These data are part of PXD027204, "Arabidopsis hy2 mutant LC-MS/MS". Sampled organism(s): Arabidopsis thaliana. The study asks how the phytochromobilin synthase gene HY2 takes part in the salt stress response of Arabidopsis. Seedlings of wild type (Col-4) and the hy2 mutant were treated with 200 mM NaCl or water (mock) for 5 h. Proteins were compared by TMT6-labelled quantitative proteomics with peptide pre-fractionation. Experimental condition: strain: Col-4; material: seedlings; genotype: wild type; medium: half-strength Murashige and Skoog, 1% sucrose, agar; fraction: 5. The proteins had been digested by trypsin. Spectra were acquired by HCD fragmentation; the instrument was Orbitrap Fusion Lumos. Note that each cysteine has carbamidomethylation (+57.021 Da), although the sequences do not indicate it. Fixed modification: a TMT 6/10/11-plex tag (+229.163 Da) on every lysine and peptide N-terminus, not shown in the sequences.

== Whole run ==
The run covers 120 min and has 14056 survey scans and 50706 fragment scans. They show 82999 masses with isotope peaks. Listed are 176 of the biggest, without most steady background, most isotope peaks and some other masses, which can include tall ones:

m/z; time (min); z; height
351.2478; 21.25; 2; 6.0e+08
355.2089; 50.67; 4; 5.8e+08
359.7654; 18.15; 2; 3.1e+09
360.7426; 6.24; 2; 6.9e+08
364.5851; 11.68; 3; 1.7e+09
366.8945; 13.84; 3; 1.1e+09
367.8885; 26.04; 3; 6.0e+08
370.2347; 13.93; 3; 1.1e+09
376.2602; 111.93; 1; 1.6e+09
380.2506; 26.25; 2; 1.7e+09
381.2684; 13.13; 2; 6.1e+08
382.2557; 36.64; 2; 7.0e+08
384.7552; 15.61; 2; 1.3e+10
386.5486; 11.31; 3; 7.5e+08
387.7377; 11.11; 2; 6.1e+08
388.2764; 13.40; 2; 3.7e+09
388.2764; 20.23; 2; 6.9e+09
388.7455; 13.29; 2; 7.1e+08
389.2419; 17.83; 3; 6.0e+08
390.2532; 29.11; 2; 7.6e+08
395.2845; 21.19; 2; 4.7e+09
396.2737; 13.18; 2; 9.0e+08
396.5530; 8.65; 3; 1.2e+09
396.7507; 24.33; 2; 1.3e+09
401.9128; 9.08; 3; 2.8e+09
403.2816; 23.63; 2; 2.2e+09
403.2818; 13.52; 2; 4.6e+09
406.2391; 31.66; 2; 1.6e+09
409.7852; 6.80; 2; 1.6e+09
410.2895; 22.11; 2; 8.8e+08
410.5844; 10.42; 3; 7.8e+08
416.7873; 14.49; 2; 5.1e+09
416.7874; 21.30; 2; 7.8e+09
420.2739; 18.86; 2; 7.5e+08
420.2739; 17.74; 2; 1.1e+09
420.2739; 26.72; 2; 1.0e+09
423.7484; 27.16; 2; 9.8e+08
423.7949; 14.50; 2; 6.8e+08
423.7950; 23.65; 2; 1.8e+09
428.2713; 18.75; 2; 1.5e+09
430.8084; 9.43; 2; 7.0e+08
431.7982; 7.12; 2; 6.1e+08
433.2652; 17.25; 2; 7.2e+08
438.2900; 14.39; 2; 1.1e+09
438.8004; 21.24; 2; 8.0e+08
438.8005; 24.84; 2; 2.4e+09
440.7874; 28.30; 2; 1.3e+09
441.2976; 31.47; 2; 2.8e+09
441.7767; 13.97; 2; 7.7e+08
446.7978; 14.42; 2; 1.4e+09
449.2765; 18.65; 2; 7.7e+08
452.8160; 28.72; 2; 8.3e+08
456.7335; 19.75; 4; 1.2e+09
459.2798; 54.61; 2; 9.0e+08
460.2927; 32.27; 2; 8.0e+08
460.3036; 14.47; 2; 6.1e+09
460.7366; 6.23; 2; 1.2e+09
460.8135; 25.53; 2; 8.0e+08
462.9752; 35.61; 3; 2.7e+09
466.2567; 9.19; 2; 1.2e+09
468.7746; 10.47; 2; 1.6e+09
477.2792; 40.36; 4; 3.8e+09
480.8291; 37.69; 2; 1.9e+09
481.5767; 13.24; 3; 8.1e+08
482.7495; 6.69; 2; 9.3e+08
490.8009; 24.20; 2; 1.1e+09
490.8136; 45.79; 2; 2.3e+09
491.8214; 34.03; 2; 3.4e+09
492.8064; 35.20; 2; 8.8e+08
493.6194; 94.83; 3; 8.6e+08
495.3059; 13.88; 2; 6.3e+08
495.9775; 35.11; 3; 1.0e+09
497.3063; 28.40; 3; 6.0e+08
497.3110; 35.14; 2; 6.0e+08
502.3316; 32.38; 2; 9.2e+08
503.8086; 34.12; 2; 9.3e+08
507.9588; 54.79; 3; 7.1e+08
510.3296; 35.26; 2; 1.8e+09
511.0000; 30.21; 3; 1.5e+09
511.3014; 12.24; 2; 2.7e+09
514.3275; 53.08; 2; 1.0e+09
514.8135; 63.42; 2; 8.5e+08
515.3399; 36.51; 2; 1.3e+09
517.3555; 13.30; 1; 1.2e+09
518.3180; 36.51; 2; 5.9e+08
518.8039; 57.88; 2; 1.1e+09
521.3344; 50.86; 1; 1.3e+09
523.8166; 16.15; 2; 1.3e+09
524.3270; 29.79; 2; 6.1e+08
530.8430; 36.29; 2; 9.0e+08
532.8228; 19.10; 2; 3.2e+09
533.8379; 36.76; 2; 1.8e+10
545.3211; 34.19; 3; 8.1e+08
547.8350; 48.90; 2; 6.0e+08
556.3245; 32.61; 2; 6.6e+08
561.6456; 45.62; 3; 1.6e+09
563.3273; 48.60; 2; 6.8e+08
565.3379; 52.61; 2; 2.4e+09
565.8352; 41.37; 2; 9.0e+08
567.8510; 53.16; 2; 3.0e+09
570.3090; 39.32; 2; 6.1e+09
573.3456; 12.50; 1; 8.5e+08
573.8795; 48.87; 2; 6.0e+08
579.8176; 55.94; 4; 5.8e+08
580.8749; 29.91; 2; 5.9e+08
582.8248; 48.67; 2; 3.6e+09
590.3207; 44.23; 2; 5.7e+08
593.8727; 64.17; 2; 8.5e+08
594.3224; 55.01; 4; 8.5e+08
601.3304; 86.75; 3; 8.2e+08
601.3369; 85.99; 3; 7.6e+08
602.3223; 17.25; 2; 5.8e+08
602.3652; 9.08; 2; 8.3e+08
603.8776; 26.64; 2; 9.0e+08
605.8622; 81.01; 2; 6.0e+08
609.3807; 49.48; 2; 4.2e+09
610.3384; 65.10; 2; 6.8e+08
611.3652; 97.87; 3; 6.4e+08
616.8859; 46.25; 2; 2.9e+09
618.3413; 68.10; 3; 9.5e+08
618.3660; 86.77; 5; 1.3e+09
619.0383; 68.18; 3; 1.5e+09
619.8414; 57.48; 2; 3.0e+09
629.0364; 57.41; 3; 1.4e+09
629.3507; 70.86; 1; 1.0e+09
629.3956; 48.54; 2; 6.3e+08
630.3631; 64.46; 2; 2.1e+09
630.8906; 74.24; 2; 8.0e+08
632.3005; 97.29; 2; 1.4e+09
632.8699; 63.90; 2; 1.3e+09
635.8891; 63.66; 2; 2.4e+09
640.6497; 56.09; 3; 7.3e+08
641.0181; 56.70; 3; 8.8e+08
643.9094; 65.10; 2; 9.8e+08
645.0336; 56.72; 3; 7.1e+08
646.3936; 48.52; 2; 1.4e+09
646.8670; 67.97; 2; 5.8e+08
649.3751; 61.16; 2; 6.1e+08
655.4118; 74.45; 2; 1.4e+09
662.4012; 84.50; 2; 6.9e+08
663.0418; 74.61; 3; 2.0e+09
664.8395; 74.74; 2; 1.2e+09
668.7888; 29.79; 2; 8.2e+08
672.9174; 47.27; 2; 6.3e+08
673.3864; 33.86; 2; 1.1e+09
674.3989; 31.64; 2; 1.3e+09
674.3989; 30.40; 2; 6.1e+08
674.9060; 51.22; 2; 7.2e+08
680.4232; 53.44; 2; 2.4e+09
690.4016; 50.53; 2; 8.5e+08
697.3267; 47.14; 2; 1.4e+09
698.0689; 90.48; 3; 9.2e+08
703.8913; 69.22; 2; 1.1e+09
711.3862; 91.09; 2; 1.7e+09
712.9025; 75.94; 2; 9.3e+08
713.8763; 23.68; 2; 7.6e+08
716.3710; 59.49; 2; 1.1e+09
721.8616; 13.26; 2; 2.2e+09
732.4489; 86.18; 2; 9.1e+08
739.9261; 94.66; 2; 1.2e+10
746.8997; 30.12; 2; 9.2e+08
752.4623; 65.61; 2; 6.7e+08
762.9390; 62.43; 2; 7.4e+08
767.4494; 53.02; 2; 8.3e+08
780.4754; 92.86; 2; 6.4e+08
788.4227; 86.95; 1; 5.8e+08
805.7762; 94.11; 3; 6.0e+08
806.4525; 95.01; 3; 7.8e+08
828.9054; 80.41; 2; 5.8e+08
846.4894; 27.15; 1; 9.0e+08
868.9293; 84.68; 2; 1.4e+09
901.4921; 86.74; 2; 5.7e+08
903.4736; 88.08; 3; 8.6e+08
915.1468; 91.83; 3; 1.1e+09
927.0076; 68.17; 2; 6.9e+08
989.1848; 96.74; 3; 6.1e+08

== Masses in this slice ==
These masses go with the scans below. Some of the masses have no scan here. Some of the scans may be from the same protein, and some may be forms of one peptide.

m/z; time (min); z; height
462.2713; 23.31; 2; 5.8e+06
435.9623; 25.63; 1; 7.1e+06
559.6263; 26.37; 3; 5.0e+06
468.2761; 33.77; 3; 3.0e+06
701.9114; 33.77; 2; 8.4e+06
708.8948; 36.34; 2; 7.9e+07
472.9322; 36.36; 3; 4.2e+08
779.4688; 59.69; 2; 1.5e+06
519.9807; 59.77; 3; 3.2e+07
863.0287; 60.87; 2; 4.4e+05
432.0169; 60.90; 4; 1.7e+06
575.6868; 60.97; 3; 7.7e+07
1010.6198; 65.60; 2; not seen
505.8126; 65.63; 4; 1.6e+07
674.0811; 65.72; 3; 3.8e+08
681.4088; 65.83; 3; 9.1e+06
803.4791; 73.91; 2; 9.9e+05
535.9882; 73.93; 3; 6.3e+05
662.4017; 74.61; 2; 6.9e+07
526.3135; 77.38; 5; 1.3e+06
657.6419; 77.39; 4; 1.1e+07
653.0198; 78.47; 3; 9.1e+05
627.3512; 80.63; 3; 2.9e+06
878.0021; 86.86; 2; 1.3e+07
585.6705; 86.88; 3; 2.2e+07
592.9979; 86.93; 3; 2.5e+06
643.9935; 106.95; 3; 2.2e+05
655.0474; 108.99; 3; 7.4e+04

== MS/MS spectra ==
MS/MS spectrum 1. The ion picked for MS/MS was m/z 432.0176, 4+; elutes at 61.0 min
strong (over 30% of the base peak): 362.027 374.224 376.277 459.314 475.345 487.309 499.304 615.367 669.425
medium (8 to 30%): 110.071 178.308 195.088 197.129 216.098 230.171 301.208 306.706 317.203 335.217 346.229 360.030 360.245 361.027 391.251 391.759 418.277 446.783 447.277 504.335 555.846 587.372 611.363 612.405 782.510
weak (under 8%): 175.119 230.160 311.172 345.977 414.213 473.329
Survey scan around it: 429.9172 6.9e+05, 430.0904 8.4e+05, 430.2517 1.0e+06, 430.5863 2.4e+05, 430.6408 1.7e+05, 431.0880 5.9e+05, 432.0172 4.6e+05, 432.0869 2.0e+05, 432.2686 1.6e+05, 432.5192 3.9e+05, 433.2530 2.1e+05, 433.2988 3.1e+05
Call: SGIQISQLGHVK, 99%
Source protein: Chloroplast stem-loop binding protein of 41 kDa b, chloroplastic (CSP41B, Q9SA52)
Peak labels:
mz,ion
110.071,imm(H)
195.088,GH internal
216.098,SQ internal
230.171,whole tag
306.706,y3++
317.203,b1
335.217,y4++
346.229,a2
374.224,b2
376.277,y1
391.759,y5++
447.277,y6-NH3++
459.314,a3
475.345,y2
487.309,b3
499.304,y7++
555.846,y8++
587.372,a4
611.363,y9-NH3++
612.405,y3
615.367,b4
669.425,y4
782.510,y5

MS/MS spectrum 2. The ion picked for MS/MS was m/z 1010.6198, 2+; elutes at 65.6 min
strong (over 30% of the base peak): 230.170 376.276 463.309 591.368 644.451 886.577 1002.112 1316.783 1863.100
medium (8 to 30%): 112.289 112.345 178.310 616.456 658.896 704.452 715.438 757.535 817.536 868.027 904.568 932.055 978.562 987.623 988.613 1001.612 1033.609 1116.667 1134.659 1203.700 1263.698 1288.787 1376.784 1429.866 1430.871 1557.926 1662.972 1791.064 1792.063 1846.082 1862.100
Call: GKLETESLLQSK, 99%
Source protein: Chloroplast stem-loop binding protein of 41 kDa b, chloroplastic (CSP41B, Q9SA52)
Peak labels:
mz,ion
230.170,whole tag
376.276,y1
463.309,y2
591.368,y3
616.456,a2
644.451,b2
658.896,b8++
704.452,y4
715.438,b9++
757.535,b3
817.536,y5
886.577,b4
904.568,y6
987.623,b5
1001.612,precursor-H2O++
1002.112,precursor-NH3++
1033.609,y7
1116.667,b6
1134.659,y8
1203.700,b7
1263.698,y9
1288.787,a8
1316.783,b8
1376.784,y10
1429.866,b9
1430.871,b9 isotope
1557.926,b10

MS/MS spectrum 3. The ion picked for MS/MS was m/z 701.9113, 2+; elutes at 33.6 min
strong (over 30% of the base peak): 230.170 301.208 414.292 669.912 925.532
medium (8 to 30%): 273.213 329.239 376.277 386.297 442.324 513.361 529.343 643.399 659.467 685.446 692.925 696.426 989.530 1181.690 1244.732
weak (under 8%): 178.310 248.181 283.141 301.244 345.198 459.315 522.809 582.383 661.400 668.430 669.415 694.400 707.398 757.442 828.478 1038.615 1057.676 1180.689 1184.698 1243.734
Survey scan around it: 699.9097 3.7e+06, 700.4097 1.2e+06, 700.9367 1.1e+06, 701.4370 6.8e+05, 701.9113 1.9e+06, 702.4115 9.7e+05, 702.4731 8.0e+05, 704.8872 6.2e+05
Call: AIPANPSM(+15.99)K, 99%
Source protein: Peptidyl-prolyl cis-trans isomerase CYP37, chloroplastic (CYP37, P82869)
Peak labels:
mz,ion
230.170,whole tag
273.213,a1
283.141,PAN internal
301.208,b1
345.198,y4-H2O++
376.277,y1
386.297,a2
414.292,b2
459.315,y2-CH4SO
582.383,b4
643.399,y4-CH4SO
668.430,a5
669.912,precursor-CH4SO++
696.426,b5
707.398,y4
757.442,y5-CH4SO
828.478,y6-CH4SO
925.532,y7-CH4SO
989.530,y7
1038.615,y8-CH4SO

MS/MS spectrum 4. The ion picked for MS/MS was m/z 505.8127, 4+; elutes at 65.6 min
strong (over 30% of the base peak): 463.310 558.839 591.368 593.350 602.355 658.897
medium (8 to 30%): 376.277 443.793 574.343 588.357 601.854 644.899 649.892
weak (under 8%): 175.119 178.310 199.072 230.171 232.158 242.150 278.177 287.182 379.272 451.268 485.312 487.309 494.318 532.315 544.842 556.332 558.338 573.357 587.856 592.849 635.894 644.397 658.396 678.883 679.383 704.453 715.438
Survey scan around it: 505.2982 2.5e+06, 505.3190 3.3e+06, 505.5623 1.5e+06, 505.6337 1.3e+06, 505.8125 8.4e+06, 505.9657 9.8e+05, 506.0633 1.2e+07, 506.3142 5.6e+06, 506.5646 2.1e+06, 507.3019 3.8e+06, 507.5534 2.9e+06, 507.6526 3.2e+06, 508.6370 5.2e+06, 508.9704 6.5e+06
The same neutral mass as scan 2, in a different charge state and at about the same time. The peaks in common include scan 2's b8++, b9++, y1, y2, y3 and y4.
Call: GKLETESLLQSK, 99%
Source protein: Chloroplast stem-loop binding protein of 41 kDa b, chloroplastic (CSP41B, Q9SA52)
Peak labels:
mz,ion
230.171,whole tag
232.158,y2++
242.150,LQ internal
287.182,y3-H2O++
376.277,y1
379.272,b3++
443.793,b4++
463.310,y2
485.312,b5-H2O++
494.318,b5++
558.839,b6++
573.357,y3-H2O
574.343,y3-NH3
591.368,y3
593.350,b7-H2O++
602.355,b7++
649.892,b8-H2O++
658.897,b8++
704.453,y4
715.438,b9++

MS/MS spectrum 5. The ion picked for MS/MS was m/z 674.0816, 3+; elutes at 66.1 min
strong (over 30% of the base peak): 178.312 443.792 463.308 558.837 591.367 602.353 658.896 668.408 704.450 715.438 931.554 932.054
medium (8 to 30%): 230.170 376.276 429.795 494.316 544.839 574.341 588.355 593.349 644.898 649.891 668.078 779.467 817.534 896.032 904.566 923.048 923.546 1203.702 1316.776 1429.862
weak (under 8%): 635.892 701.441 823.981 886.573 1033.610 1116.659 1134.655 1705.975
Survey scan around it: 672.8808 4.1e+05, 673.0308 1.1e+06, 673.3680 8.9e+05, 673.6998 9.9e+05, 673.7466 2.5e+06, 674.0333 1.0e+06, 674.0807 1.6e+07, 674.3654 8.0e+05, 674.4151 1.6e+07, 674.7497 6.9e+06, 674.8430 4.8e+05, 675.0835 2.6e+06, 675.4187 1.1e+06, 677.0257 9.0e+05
The same neutral mass as scan 4, in a different charge state. Shared peaks include scan 4's b6++, b7++, b8++, b9++, y1, y2, y3 and y4.
Call: GKLETESLLQSK, 99%
Source protein: Chloroplast stem-loop binding protein of 41 kDa b, chloroplastic (CSP41B, Q9SA52)
Peak labels:
mz,ion
230.170,whole tag
376.276,y1
443.792,b4++
463.308,y2
494.316,b5++
558.837,b6++
574.341,y3-NH3
591.367,y3
593.349,b7-H2O++
602.353,b7++
649.891,b8-H2O++
658.896,b8++
668.078,precursor-H2O+++
668.408,precursor-NH3+++
701.441,KLET internal
704.450,y4
715.438,b9++
779.467,b10++
817.534,y5
886.573,b4
904.566,y6
1033.610,y7
1116.659,b6
1134.655,y8
1203.702,b7
1316.776,b8
1429.862,b9

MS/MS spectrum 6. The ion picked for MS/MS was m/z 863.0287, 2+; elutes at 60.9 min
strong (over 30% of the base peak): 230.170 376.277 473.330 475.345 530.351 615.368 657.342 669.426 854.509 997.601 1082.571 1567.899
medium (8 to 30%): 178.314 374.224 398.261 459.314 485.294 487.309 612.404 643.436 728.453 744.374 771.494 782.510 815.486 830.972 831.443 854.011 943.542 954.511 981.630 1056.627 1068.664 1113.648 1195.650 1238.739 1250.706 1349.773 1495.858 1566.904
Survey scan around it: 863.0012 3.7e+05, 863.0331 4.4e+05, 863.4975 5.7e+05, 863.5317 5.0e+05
Same neutral mass as scan 1, at another charge and at about the same time. Shared peaks include that scan's b2, b3, b4, y1, y2, y3, y4 and y5.
Call: SGIQISQLGHVK, 99%
Source protein: Chloroplast stem-loop binding protein of 41 kDa b, chloroplastic (CSP41B, Q9SA52)
Peak labels:
mz,ion
230.170,whole tag
374.224,b2
376.277,y1
459.314,a3
475.345,y2
487.309,b3
612.404,y3
615.368,b4
669.426,y4
728.453,b5
782.510,y5
815.486,b6
854.509,precursor-NH3++
943.542,b7
997.601,y7
1056.627,b8
1113.648,b9
1238.739,y9
1250.706,b10
1349.773,b11

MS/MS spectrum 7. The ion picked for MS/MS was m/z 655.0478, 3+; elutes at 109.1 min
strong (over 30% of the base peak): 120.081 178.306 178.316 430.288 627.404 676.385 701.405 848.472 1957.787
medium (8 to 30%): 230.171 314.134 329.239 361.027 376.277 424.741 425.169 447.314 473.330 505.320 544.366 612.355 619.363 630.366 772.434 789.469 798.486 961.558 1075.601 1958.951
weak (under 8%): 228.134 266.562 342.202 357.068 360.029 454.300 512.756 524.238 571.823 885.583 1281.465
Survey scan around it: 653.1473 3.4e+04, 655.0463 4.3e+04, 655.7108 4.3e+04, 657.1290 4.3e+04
Call: DLATAFLNVLGNEK, 99%
Source protein: Chloroplast stem-loop binding protein of 41 kDa b, chloroplastic (CSP41B, Q9SA52)
Peak labels:
mz,ion
120.081,imm(F)
228.134,LN internal
230.171,whole tag
376.277,y1
430.288,a2
505.320,y2
612.355,b4-H2O
619.363,y3
630.366,b4
676.385,y4
701.405,b5
789.469,y5
848.472,b6
961.558,b7
1075.601,b8

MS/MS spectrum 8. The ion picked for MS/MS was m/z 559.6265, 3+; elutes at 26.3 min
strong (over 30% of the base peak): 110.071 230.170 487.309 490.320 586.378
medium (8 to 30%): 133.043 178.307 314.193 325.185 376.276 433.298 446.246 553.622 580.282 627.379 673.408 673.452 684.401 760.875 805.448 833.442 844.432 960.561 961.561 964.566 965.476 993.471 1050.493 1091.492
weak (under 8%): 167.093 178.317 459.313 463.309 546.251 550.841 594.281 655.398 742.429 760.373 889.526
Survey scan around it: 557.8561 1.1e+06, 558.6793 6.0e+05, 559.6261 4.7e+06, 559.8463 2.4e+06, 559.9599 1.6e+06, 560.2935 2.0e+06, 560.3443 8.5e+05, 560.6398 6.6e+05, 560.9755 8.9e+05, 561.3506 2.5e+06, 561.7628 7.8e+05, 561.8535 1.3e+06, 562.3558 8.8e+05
Call: GSLVSCCGHGGK, 99%
Source protein: Alpha-L-fucosidase 3 (FXG1, Q9FXE5)
Peak labels:
mz,ion
110.071,imm(H)
133.043,imm(C(cam))
230.170,whole tag
314.193,y4++
376.276,y1
433.298,y2
459.313,a3
487.309,b3
490.320,y3
546.251,y8++
553.622,precursor-H2O+++
586.378,b4
594.281,b9++
627.379,y4
655.398,b5-H2O
673.408,b5
684.401,y5
805.448,a6
833.442,b6
844.432,y6
965.476,a7
993.471,b7
1050.493,b8
1091.492,y8

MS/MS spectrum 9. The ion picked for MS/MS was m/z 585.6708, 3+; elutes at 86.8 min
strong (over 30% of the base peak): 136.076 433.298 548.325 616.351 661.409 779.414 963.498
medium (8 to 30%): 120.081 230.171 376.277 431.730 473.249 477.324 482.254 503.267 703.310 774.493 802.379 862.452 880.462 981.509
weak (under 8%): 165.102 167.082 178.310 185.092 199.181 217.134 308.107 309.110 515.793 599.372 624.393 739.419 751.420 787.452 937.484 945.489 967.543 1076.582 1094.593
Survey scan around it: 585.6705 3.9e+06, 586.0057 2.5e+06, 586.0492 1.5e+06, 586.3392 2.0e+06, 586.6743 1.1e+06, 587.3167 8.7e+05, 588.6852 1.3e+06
Call: GSELYTTLIDGK, 99%
Source protein: Peptidyl-prolyl cis-trans isomerase CYP37, chloroplastic (CYP37, P82869)
Peak labels:
mz,ion
136.076,imm(Y)
230.171,whole tag
376.277,y1
433.298,y2
503.267,b3
548.325,y3
616.351,b4
661.409,y4
751.420,a5
774.493,y5
779.414,b5
862.452,b6-H2O
880.462,b6
963.498,b7-H2O
981.509,b7
1076.582,b8-H2O
1094.593,b8

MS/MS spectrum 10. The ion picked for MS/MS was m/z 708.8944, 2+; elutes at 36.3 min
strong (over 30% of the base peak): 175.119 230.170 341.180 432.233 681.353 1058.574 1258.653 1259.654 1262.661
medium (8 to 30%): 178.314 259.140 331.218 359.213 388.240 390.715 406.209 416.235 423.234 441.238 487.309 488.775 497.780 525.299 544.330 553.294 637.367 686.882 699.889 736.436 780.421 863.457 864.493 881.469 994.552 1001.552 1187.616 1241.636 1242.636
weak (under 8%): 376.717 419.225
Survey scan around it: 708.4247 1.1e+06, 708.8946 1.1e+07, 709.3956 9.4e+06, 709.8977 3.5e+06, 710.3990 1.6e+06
Call: EGHQVTLFTR, 99%
Source protein: Chloroplast stem-loop binding protein of 41 kDa b, chloroplastic (CSP41B, Q9SA52)
Peak labels:
mz,ion
175.119,y1
230.170,whole tag
259.140,y2-NH3
331.218,a1
359.213,b1
388.240,a2
390.715,b5++
406.209,y3-NH3
416.235,b2
423.234,y3
432.233,b6-H2O++
441.238,b6++
488.775,b7-H2O++
497.780,b7++
525.299,a3
553.294,b3
637.367,y5
681.353,b4
699.889,precursor-H2O++
736.436,y6
780.421,b5
863.457,b6-H2O
864.493,y7
881.469,b6
994.552,b7
1001.552,y8
1058.574,y9

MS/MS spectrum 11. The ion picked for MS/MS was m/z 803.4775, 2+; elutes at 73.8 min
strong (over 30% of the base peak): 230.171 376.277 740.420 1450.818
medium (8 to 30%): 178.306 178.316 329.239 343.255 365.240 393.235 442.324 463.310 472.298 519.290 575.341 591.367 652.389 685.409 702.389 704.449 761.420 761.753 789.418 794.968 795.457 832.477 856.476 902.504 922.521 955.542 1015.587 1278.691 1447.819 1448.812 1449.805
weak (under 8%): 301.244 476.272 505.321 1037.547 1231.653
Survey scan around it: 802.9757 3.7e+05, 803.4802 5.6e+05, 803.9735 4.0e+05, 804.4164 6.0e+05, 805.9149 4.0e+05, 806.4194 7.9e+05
Against scan 4, this peptide measures about 414.28 Da lighter. Shared peaks include that scan's y1, y2, y3 and y4.
Call: LETESLLQSK, 99%
Source protein: Chloroplast stem-loop binding protein of 41 kDa b, chloroplastic (CSP41B, Q9SA52)
Peak labels:
mz,ion
230.171,whole tag
343.255,b1
376.277,y1
463.310,y2
472.298,b2
591.367,y3
702.389,b4
704.449,y4
789.418,b5
794.968,precursor-NH3++
902.504,b6
1015.587,b7
Probably mixed in: VLQDGNVFEK (2+), giving b2 442.324, y2 505.321, y3 652.389, b4 685.409, b6 856.476, y6 922.521, b7 955.542, y7 1037.547, b9 1231.653, y9 1278.691

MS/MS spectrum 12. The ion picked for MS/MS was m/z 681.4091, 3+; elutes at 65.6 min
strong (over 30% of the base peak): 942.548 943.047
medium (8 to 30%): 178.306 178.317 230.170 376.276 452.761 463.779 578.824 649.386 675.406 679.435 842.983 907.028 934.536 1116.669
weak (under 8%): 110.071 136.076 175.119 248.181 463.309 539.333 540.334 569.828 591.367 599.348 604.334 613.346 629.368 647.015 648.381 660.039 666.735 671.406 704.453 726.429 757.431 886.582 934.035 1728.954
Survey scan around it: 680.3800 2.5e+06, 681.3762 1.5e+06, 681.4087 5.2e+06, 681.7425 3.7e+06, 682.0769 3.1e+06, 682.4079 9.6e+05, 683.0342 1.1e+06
Call: not identified

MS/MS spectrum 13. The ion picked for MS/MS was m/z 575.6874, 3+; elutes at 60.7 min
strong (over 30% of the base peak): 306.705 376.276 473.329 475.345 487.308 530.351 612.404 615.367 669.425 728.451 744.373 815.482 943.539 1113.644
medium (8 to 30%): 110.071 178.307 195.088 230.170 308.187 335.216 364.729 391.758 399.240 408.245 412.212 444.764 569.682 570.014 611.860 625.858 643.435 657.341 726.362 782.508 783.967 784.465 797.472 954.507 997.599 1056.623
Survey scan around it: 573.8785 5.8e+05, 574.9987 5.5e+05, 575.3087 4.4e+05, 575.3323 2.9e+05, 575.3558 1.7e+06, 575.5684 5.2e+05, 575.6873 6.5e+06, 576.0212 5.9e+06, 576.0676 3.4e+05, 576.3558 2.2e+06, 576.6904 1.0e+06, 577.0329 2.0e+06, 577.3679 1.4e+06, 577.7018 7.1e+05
The same neutral mass as scan 1, in a different charge state and at about the same time. Shared peaks include that scan's y1, y2, y3, y3++, y4, y4++, y5 and y5++.
Call: SGIQISQLGHVK, 99%
Source protein: Chloroplast stem-loop binding protein of 41 kDa b, chloroplastic (CSP41B, Q9SA52)
Peak labels:
mz,ion
110.071,imm(H)
195.088,GH internal
230.170,whole tag
306.705,y3++
335.216,y4++
376.276,y1
391.758,y5++
475.345,y2
487.308,b3
569.682,precursor-H2O+++
570.014,precursor-NH3+++
612.404,y3
615.367,b4
625.858,b10++
669.425,y4
728.451,b5
782.508,y5
797.472,b6-H2O
815.482,b6
943.539,b7
997.599,y7
1056.623,b8
1113.644,b9

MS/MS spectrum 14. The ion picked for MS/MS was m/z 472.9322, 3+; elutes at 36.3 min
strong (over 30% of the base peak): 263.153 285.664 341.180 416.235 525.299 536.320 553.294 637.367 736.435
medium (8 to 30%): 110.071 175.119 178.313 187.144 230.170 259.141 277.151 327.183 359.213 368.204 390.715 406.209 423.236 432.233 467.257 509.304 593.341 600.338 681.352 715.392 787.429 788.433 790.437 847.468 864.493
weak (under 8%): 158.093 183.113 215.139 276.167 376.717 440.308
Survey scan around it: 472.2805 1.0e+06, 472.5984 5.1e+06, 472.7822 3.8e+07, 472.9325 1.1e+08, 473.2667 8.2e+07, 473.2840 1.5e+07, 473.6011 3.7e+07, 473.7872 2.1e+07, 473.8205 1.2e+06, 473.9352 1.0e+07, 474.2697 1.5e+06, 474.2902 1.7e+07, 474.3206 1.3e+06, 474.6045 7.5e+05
The same neutral mass as scan 10, at another charge and at about the same time. Recurring here: that scan's b3, b4, b5++, y1, y3, y5, y6 and y7.
Call: EGHQVTLFTR, 99%
Source protein: Chloroplast stem-loop binding protein of 41 kDa b, chloroplastic (CSP41B, Q9SA52)
Peak labels:
mz,ion
110.071,imm(H)
158.093,y1-NH3
175.119,y1
187.144,TL-CO internal
215.139,TL internal
230.170,whole tag
259.141,y2-NH3
276.167,y2
277.151,b3++
341.180,b4++
359.213,b1
390.715,b5++
406.209,y3-NH3
416.235,b2
423.236,y3
432.233,b6-H2O++
467.257,precursor-NH3+++
525.299,a3
536.320,y4
553.294,b3
637.367,y5
681.352,b4
736.435,y6
847.468,y7-NH3
864.493,y7

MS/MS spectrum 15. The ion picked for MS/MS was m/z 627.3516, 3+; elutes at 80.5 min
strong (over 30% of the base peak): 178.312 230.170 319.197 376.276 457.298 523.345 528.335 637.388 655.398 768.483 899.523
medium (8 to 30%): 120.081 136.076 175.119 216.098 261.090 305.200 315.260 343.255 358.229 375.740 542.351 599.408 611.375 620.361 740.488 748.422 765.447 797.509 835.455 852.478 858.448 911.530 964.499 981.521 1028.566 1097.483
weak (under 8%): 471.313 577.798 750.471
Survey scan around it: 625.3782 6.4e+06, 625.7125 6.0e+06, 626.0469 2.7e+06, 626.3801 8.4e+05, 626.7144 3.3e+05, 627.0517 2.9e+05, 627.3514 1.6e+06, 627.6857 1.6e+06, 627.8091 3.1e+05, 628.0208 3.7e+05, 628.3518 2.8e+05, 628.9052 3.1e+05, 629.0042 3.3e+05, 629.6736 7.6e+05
Call: LNPTLMESQNFK, 99%
Source protein: Beta-amylase 2, chloroplastic (BAM2, O65258)
Peak labels:
mz,ion
120.081,imm(F)
216.098,SQ internal
230.170,whole tag
261.090,ME internal
315.260,a1
319.197,y3++
343.255,b1
376.276,y1
457.298,b2
523.345,y2
620.361,y3-NH3
637.388,y3
655.398,b4
740.488,a5
748.422,y4-NH3
750.471,b5-H2O
765.447,y4
768.483,b5
835.455,y5-NH3
852.478,y5
899.523,b6
964.499,y6-NH3
981.521,y6
1028.566,b7

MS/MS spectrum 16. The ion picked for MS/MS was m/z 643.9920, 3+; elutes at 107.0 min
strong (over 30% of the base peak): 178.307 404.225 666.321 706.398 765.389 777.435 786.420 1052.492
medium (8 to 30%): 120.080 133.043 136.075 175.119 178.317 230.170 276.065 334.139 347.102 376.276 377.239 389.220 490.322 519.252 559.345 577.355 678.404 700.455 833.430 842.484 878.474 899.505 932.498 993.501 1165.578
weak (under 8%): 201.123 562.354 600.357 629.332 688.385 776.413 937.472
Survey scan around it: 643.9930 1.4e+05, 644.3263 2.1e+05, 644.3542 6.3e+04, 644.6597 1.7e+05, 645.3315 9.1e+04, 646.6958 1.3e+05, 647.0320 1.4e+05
Call: FLSEACDLVFDAASR, 99%
Source protein: Small ribosomal subunit protein uS2c (rps2, P56797)
Peak labels:
mz,ion
120.080,imm(F)
133.043,imm(C(cam))
175.119,y1
201.123,LS internal
230.170,whole tag
276.065,CD internal
334.139,FDA internal
347.102,ACD internal
377.239,b1
404.225,y4
490.322,b2
519.252,y5
559.345,b3-H2O
577.355,b3
666.321,y6
678.404,a4
688.385,b4-H2O
706.398,b4
765.389,y7
777.435,b5
878.474,y8
937.472,b6
993.501,y9
1052.492,b7
1165.578,b8

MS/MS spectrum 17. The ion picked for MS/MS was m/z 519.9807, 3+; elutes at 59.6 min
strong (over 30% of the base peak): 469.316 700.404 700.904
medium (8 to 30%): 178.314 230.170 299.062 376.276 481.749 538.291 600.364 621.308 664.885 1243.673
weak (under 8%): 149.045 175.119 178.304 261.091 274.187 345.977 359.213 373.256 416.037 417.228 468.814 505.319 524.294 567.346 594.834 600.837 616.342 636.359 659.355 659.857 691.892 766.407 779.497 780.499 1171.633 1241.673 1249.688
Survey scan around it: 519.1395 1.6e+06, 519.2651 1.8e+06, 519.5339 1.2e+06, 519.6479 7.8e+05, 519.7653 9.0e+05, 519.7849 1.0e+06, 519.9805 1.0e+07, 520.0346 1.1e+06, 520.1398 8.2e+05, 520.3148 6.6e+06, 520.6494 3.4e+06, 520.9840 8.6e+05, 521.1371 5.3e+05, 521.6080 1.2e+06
Call: EFDFGKK, 90%
Source protein: Chloroplast stem-loop binding protein of 41 kDa b, chloroplastic (CSP41B, Q9SA52)
Peak labels:
mz,ion
230.170,whole tag
359.213,b1
376.276,y1
469.316,y4++
600.364,y6++
621.308,b3

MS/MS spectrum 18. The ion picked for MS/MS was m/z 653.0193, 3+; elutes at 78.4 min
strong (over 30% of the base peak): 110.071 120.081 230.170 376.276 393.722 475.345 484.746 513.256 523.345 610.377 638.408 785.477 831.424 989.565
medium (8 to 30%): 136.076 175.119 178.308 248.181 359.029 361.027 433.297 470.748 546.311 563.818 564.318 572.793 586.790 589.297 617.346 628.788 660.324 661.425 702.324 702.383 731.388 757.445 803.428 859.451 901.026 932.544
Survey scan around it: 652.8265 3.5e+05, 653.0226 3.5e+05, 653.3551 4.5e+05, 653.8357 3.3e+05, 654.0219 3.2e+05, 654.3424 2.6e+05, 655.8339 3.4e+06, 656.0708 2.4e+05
Call: QACLEHGFFYVK, 99%
Source protein: Fe2OG dioxygenase domain-containing protein (AN1_LOCUS18376, A0A654FQ56)
Peak labels:
mz,ion
110.071,imm(H)
120.081,imm(F)
136.076,imm(Y)
230.170,whole tag
376.276,y1
475.345,y2
484.746,b6++
513.256,b7++
563.818,y7++
564.318,y7++ isotope
586.790,b8++
589.297,b3
638.408,y3
660.324,b9++
702.383,b4
785.477,y4
803.428,a5
831.424,b5
932.544,y5
989.565,y6

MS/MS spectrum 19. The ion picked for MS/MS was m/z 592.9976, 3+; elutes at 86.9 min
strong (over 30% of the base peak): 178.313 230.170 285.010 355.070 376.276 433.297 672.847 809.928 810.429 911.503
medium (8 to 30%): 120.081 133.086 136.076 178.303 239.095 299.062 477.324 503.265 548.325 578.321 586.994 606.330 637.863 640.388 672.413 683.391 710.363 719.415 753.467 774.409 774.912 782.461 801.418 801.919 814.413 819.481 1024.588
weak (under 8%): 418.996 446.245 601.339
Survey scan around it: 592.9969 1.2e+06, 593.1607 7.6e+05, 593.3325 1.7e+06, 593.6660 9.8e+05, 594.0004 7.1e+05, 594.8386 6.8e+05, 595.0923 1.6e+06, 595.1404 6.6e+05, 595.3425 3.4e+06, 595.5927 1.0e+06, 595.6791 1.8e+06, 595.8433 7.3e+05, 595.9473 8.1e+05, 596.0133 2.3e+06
Call: GSELYTTLIDGK plus a sodium ion in place of a proton (+21.982 Da), site not determined, 35%
Source protein: Peptidyl-prolyl cis-trans isomerase CYP37, chloroplastic (CYP37, P82869), if the peptide is right
Peak labels:
mz,ion
136.076,imm(Y)
230.170,whole tag
376.276,y1
433.297,y2
503.265,b3
586.994,precursor-H2O+++
637.863,y9++
683.391,y4

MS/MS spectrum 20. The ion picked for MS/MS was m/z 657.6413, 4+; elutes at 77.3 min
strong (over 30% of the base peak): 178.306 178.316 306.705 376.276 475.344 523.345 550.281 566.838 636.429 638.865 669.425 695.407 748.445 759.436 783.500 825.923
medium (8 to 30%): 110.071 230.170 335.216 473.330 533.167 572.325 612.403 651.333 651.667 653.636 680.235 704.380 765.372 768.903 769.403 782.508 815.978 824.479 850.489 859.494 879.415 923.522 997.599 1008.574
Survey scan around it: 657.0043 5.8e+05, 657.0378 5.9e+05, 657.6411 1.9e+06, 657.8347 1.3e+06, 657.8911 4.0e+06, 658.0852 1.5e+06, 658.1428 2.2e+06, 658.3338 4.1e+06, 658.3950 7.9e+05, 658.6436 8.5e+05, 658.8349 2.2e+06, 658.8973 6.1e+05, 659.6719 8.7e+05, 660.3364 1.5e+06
Relative to scan 6, the neutral mass is about 902.49 Da heavier. The peaks in common include scan 6's y1, y2, y3, y4, y5 and y7.
Call: AGRPIPVPN(+0.98)SGIQISQLGHVK, 95%
Source protein: Chloroplast stem-loop binding protein of 41 kDa b, chloroplastic (CSP41B, Q9SA52)
Peak labels:
mz,ion
110.071,imm(H)
230.170,whole tag
306.705,y3++
335.216,y4++
376.276,y1
475.344,y2
566.838,b9++
612.403,y3
638.865,b11++
669.425,y4
695.407,b12++
748.445,y12++
759.436,b13++
782.508,y5
815.978,b14++
850.489,b15-H2O++
859.494,b15++
923.522,b16++
997.599,y7
1008.574,b18++

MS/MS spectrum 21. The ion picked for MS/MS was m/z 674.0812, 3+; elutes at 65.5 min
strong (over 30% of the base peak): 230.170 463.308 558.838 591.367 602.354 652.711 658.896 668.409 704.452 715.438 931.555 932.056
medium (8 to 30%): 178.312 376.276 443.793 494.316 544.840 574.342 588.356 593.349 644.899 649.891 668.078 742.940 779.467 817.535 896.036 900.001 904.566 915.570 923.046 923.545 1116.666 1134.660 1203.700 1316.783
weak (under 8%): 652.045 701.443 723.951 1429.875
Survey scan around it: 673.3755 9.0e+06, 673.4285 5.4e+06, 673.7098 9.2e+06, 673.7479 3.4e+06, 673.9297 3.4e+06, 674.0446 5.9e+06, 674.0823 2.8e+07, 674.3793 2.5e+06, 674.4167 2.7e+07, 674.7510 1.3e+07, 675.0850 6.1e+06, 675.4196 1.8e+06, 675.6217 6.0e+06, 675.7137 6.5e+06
Same neutral mass as scan 4, in a different charge state and at about the same time. Recurring here: that scan's b6++, b7++, b8++, b9++, y1, y2, y3 and y4.
Call: GKLETESLLQSK, 99%
Source protein: Chloroplast stem-loop binding protein of 41 kDa b, chloroplastic (CSP41B, Q9SA52)
Peak labels:
mz,ion
230.170,whole tag
376.276,y1
443.793,b4++
463.308,y2
494.316,b5++
558.838,b6++
574.342,y3-NH3
591.367,y3
593.349,b7-H2O++
602.354,b7++
649.891,b8-H2O++
658.896,b8++
668.078,precursor-H2O+++
668.409,precursor-NH3+++
701.443,KLET internal
704.452,y4
715.438,b9++
779.467,b10++
817.535,y5
904.566,y6
1116.666,b6
1134.660,y8
1203.700,b7
1316.783,b8
1429.875,b9

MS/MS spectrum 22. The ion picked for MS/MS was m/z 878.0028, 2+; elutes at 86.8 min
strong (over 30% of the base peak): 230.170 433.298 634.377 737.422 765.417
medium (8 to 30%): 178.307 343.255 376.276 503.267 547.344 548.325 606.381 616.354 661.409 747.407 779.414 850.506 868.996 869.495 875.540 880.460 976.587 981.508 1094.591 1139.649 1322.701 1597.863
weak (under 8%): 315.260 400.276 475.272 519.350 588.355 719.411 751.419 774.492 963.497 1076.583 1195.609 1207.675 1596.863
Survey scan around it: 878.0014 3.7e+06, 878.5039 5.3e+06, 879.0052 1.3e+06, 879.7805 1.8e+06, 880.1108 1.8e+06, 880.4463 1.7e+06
Same neutral mass as scan 9, at another charge and at about the same time. Shared peaks include scan 9's b6, b7, b8, y1, y2, y3, y4 and y5.
Call: GSELYTTLIDGK, 99%
Source protein: Peptidyl-prolyl cis-trans isomerase CYP37, chloroplastic (CYP37, P82869)
Peak labels:
mz,ion
230.170,whole tag
376.276,y1
433.298,y2
475.272,a3
503.267,b3
548.325,y3
588.355,a4
616.354,b4
661.409,y4
751.419,a5
774.492,y5
779.414,b5
868.996,precursor-H2O++
869.495,precursor-NH3++
875.540,y6
880.460,b6
963.497,b7-H2O
976.587,y7
981.508,b7
1076.583,b8-H2O
1094.591,b8
1139.649,y8
1207.675,b9
1322.701,b10

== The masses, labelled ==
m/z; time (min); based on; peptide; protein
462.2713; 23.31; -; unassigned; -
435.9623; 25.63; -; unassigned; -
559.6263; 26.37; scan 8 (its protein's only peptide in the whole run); GSLVSCCGHGGK; FXG1 (rests on one peptide)
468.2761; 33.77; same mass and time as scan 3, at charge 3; AIPANPSM(+15.99)K; CYP37
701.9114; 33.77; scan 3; AIPANPSM(+15.99)K; CYP37
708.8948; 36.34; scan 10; EGHQVTLFTR; CSP41B
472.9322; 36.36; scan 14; EGHQVTLFTR; CSP41B
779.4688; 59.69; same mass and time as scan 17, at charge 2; EFDFGKK; CSP41B
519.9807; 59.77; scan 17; EFDFGKK; CSP41B
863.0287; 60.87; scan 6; SGIQISQLGHVK; CSP41B
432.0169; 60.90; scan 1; SGIQISQLGHVK; CSP41B
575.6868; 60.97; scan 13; SGIQISQLGHVK; CSP41B
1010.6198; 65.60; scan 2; GKLETESLLQSK; CSP41B
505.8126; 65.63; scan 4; GKLETESLLQSK; CSP41B
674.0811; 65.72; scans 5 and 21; GKLETESLLQSK; CSP41B
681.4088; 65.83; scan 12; unassigned; -
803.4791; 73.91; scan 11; LETESLLQSK; CSP41B
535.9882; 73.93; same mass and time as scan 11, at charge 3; LETESLLQSK; CSP41B
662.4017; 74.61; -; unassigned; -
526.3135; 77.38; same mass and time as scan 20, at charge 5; AGRPIPVPN(+0.98)SGIQISQLGHVK; CSP41B
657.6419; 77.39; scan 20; AGRPIPVPN(+0.98)SGIQISQLGHVK; CSP41B
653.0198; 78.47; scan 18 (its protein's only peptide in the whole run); QACLEHGFFYVK; Fe2OG dioxygenase domain-containing protein (A0A654FQ56) (rests on one peptide)
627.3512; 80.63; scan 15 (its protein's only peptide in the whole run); LNPTLMESQNFK; BAM2 (rests on one peptide)
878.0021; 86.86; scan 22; GSELYTTLIDGK; CYP37
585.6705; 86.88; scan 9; GSELYTTLIDGK; CYP37
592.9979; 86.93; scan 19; GSELYTTLIDGK plus a sodium ion in place of a proton (+21.982 Da), site not determined (only a guess); CYP37, if the peptide is right
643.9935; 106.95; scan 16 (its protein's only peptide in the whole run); FLSEACDLVFDAASR; rps2 (rests on one peptide)
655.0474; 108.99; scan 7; DLATAFLNVLGNEK; CSP41B

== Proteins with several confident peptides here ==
- Scans 1, 2, 4, 5, 6, 7, 10, 11, 13, 14, 17, 20 and 21: 7 peptides of Chloroplast stem-loop binding protein of 41 kDa b, chloroplastic (CSP41B, Q9SA52). These scans cover residues 76-85, 189-200, 231-265 and 306-312 of its 378 residues.
- Scans 3, 9 and 22: 2 peptides of Peptidyl-prolyl cis-trans isomerase CYP37, chloroplastic (CYP37, P82869). These scans cover residues 134-142 and 196-207 of its 466 residues. Scan 19 may belong here too.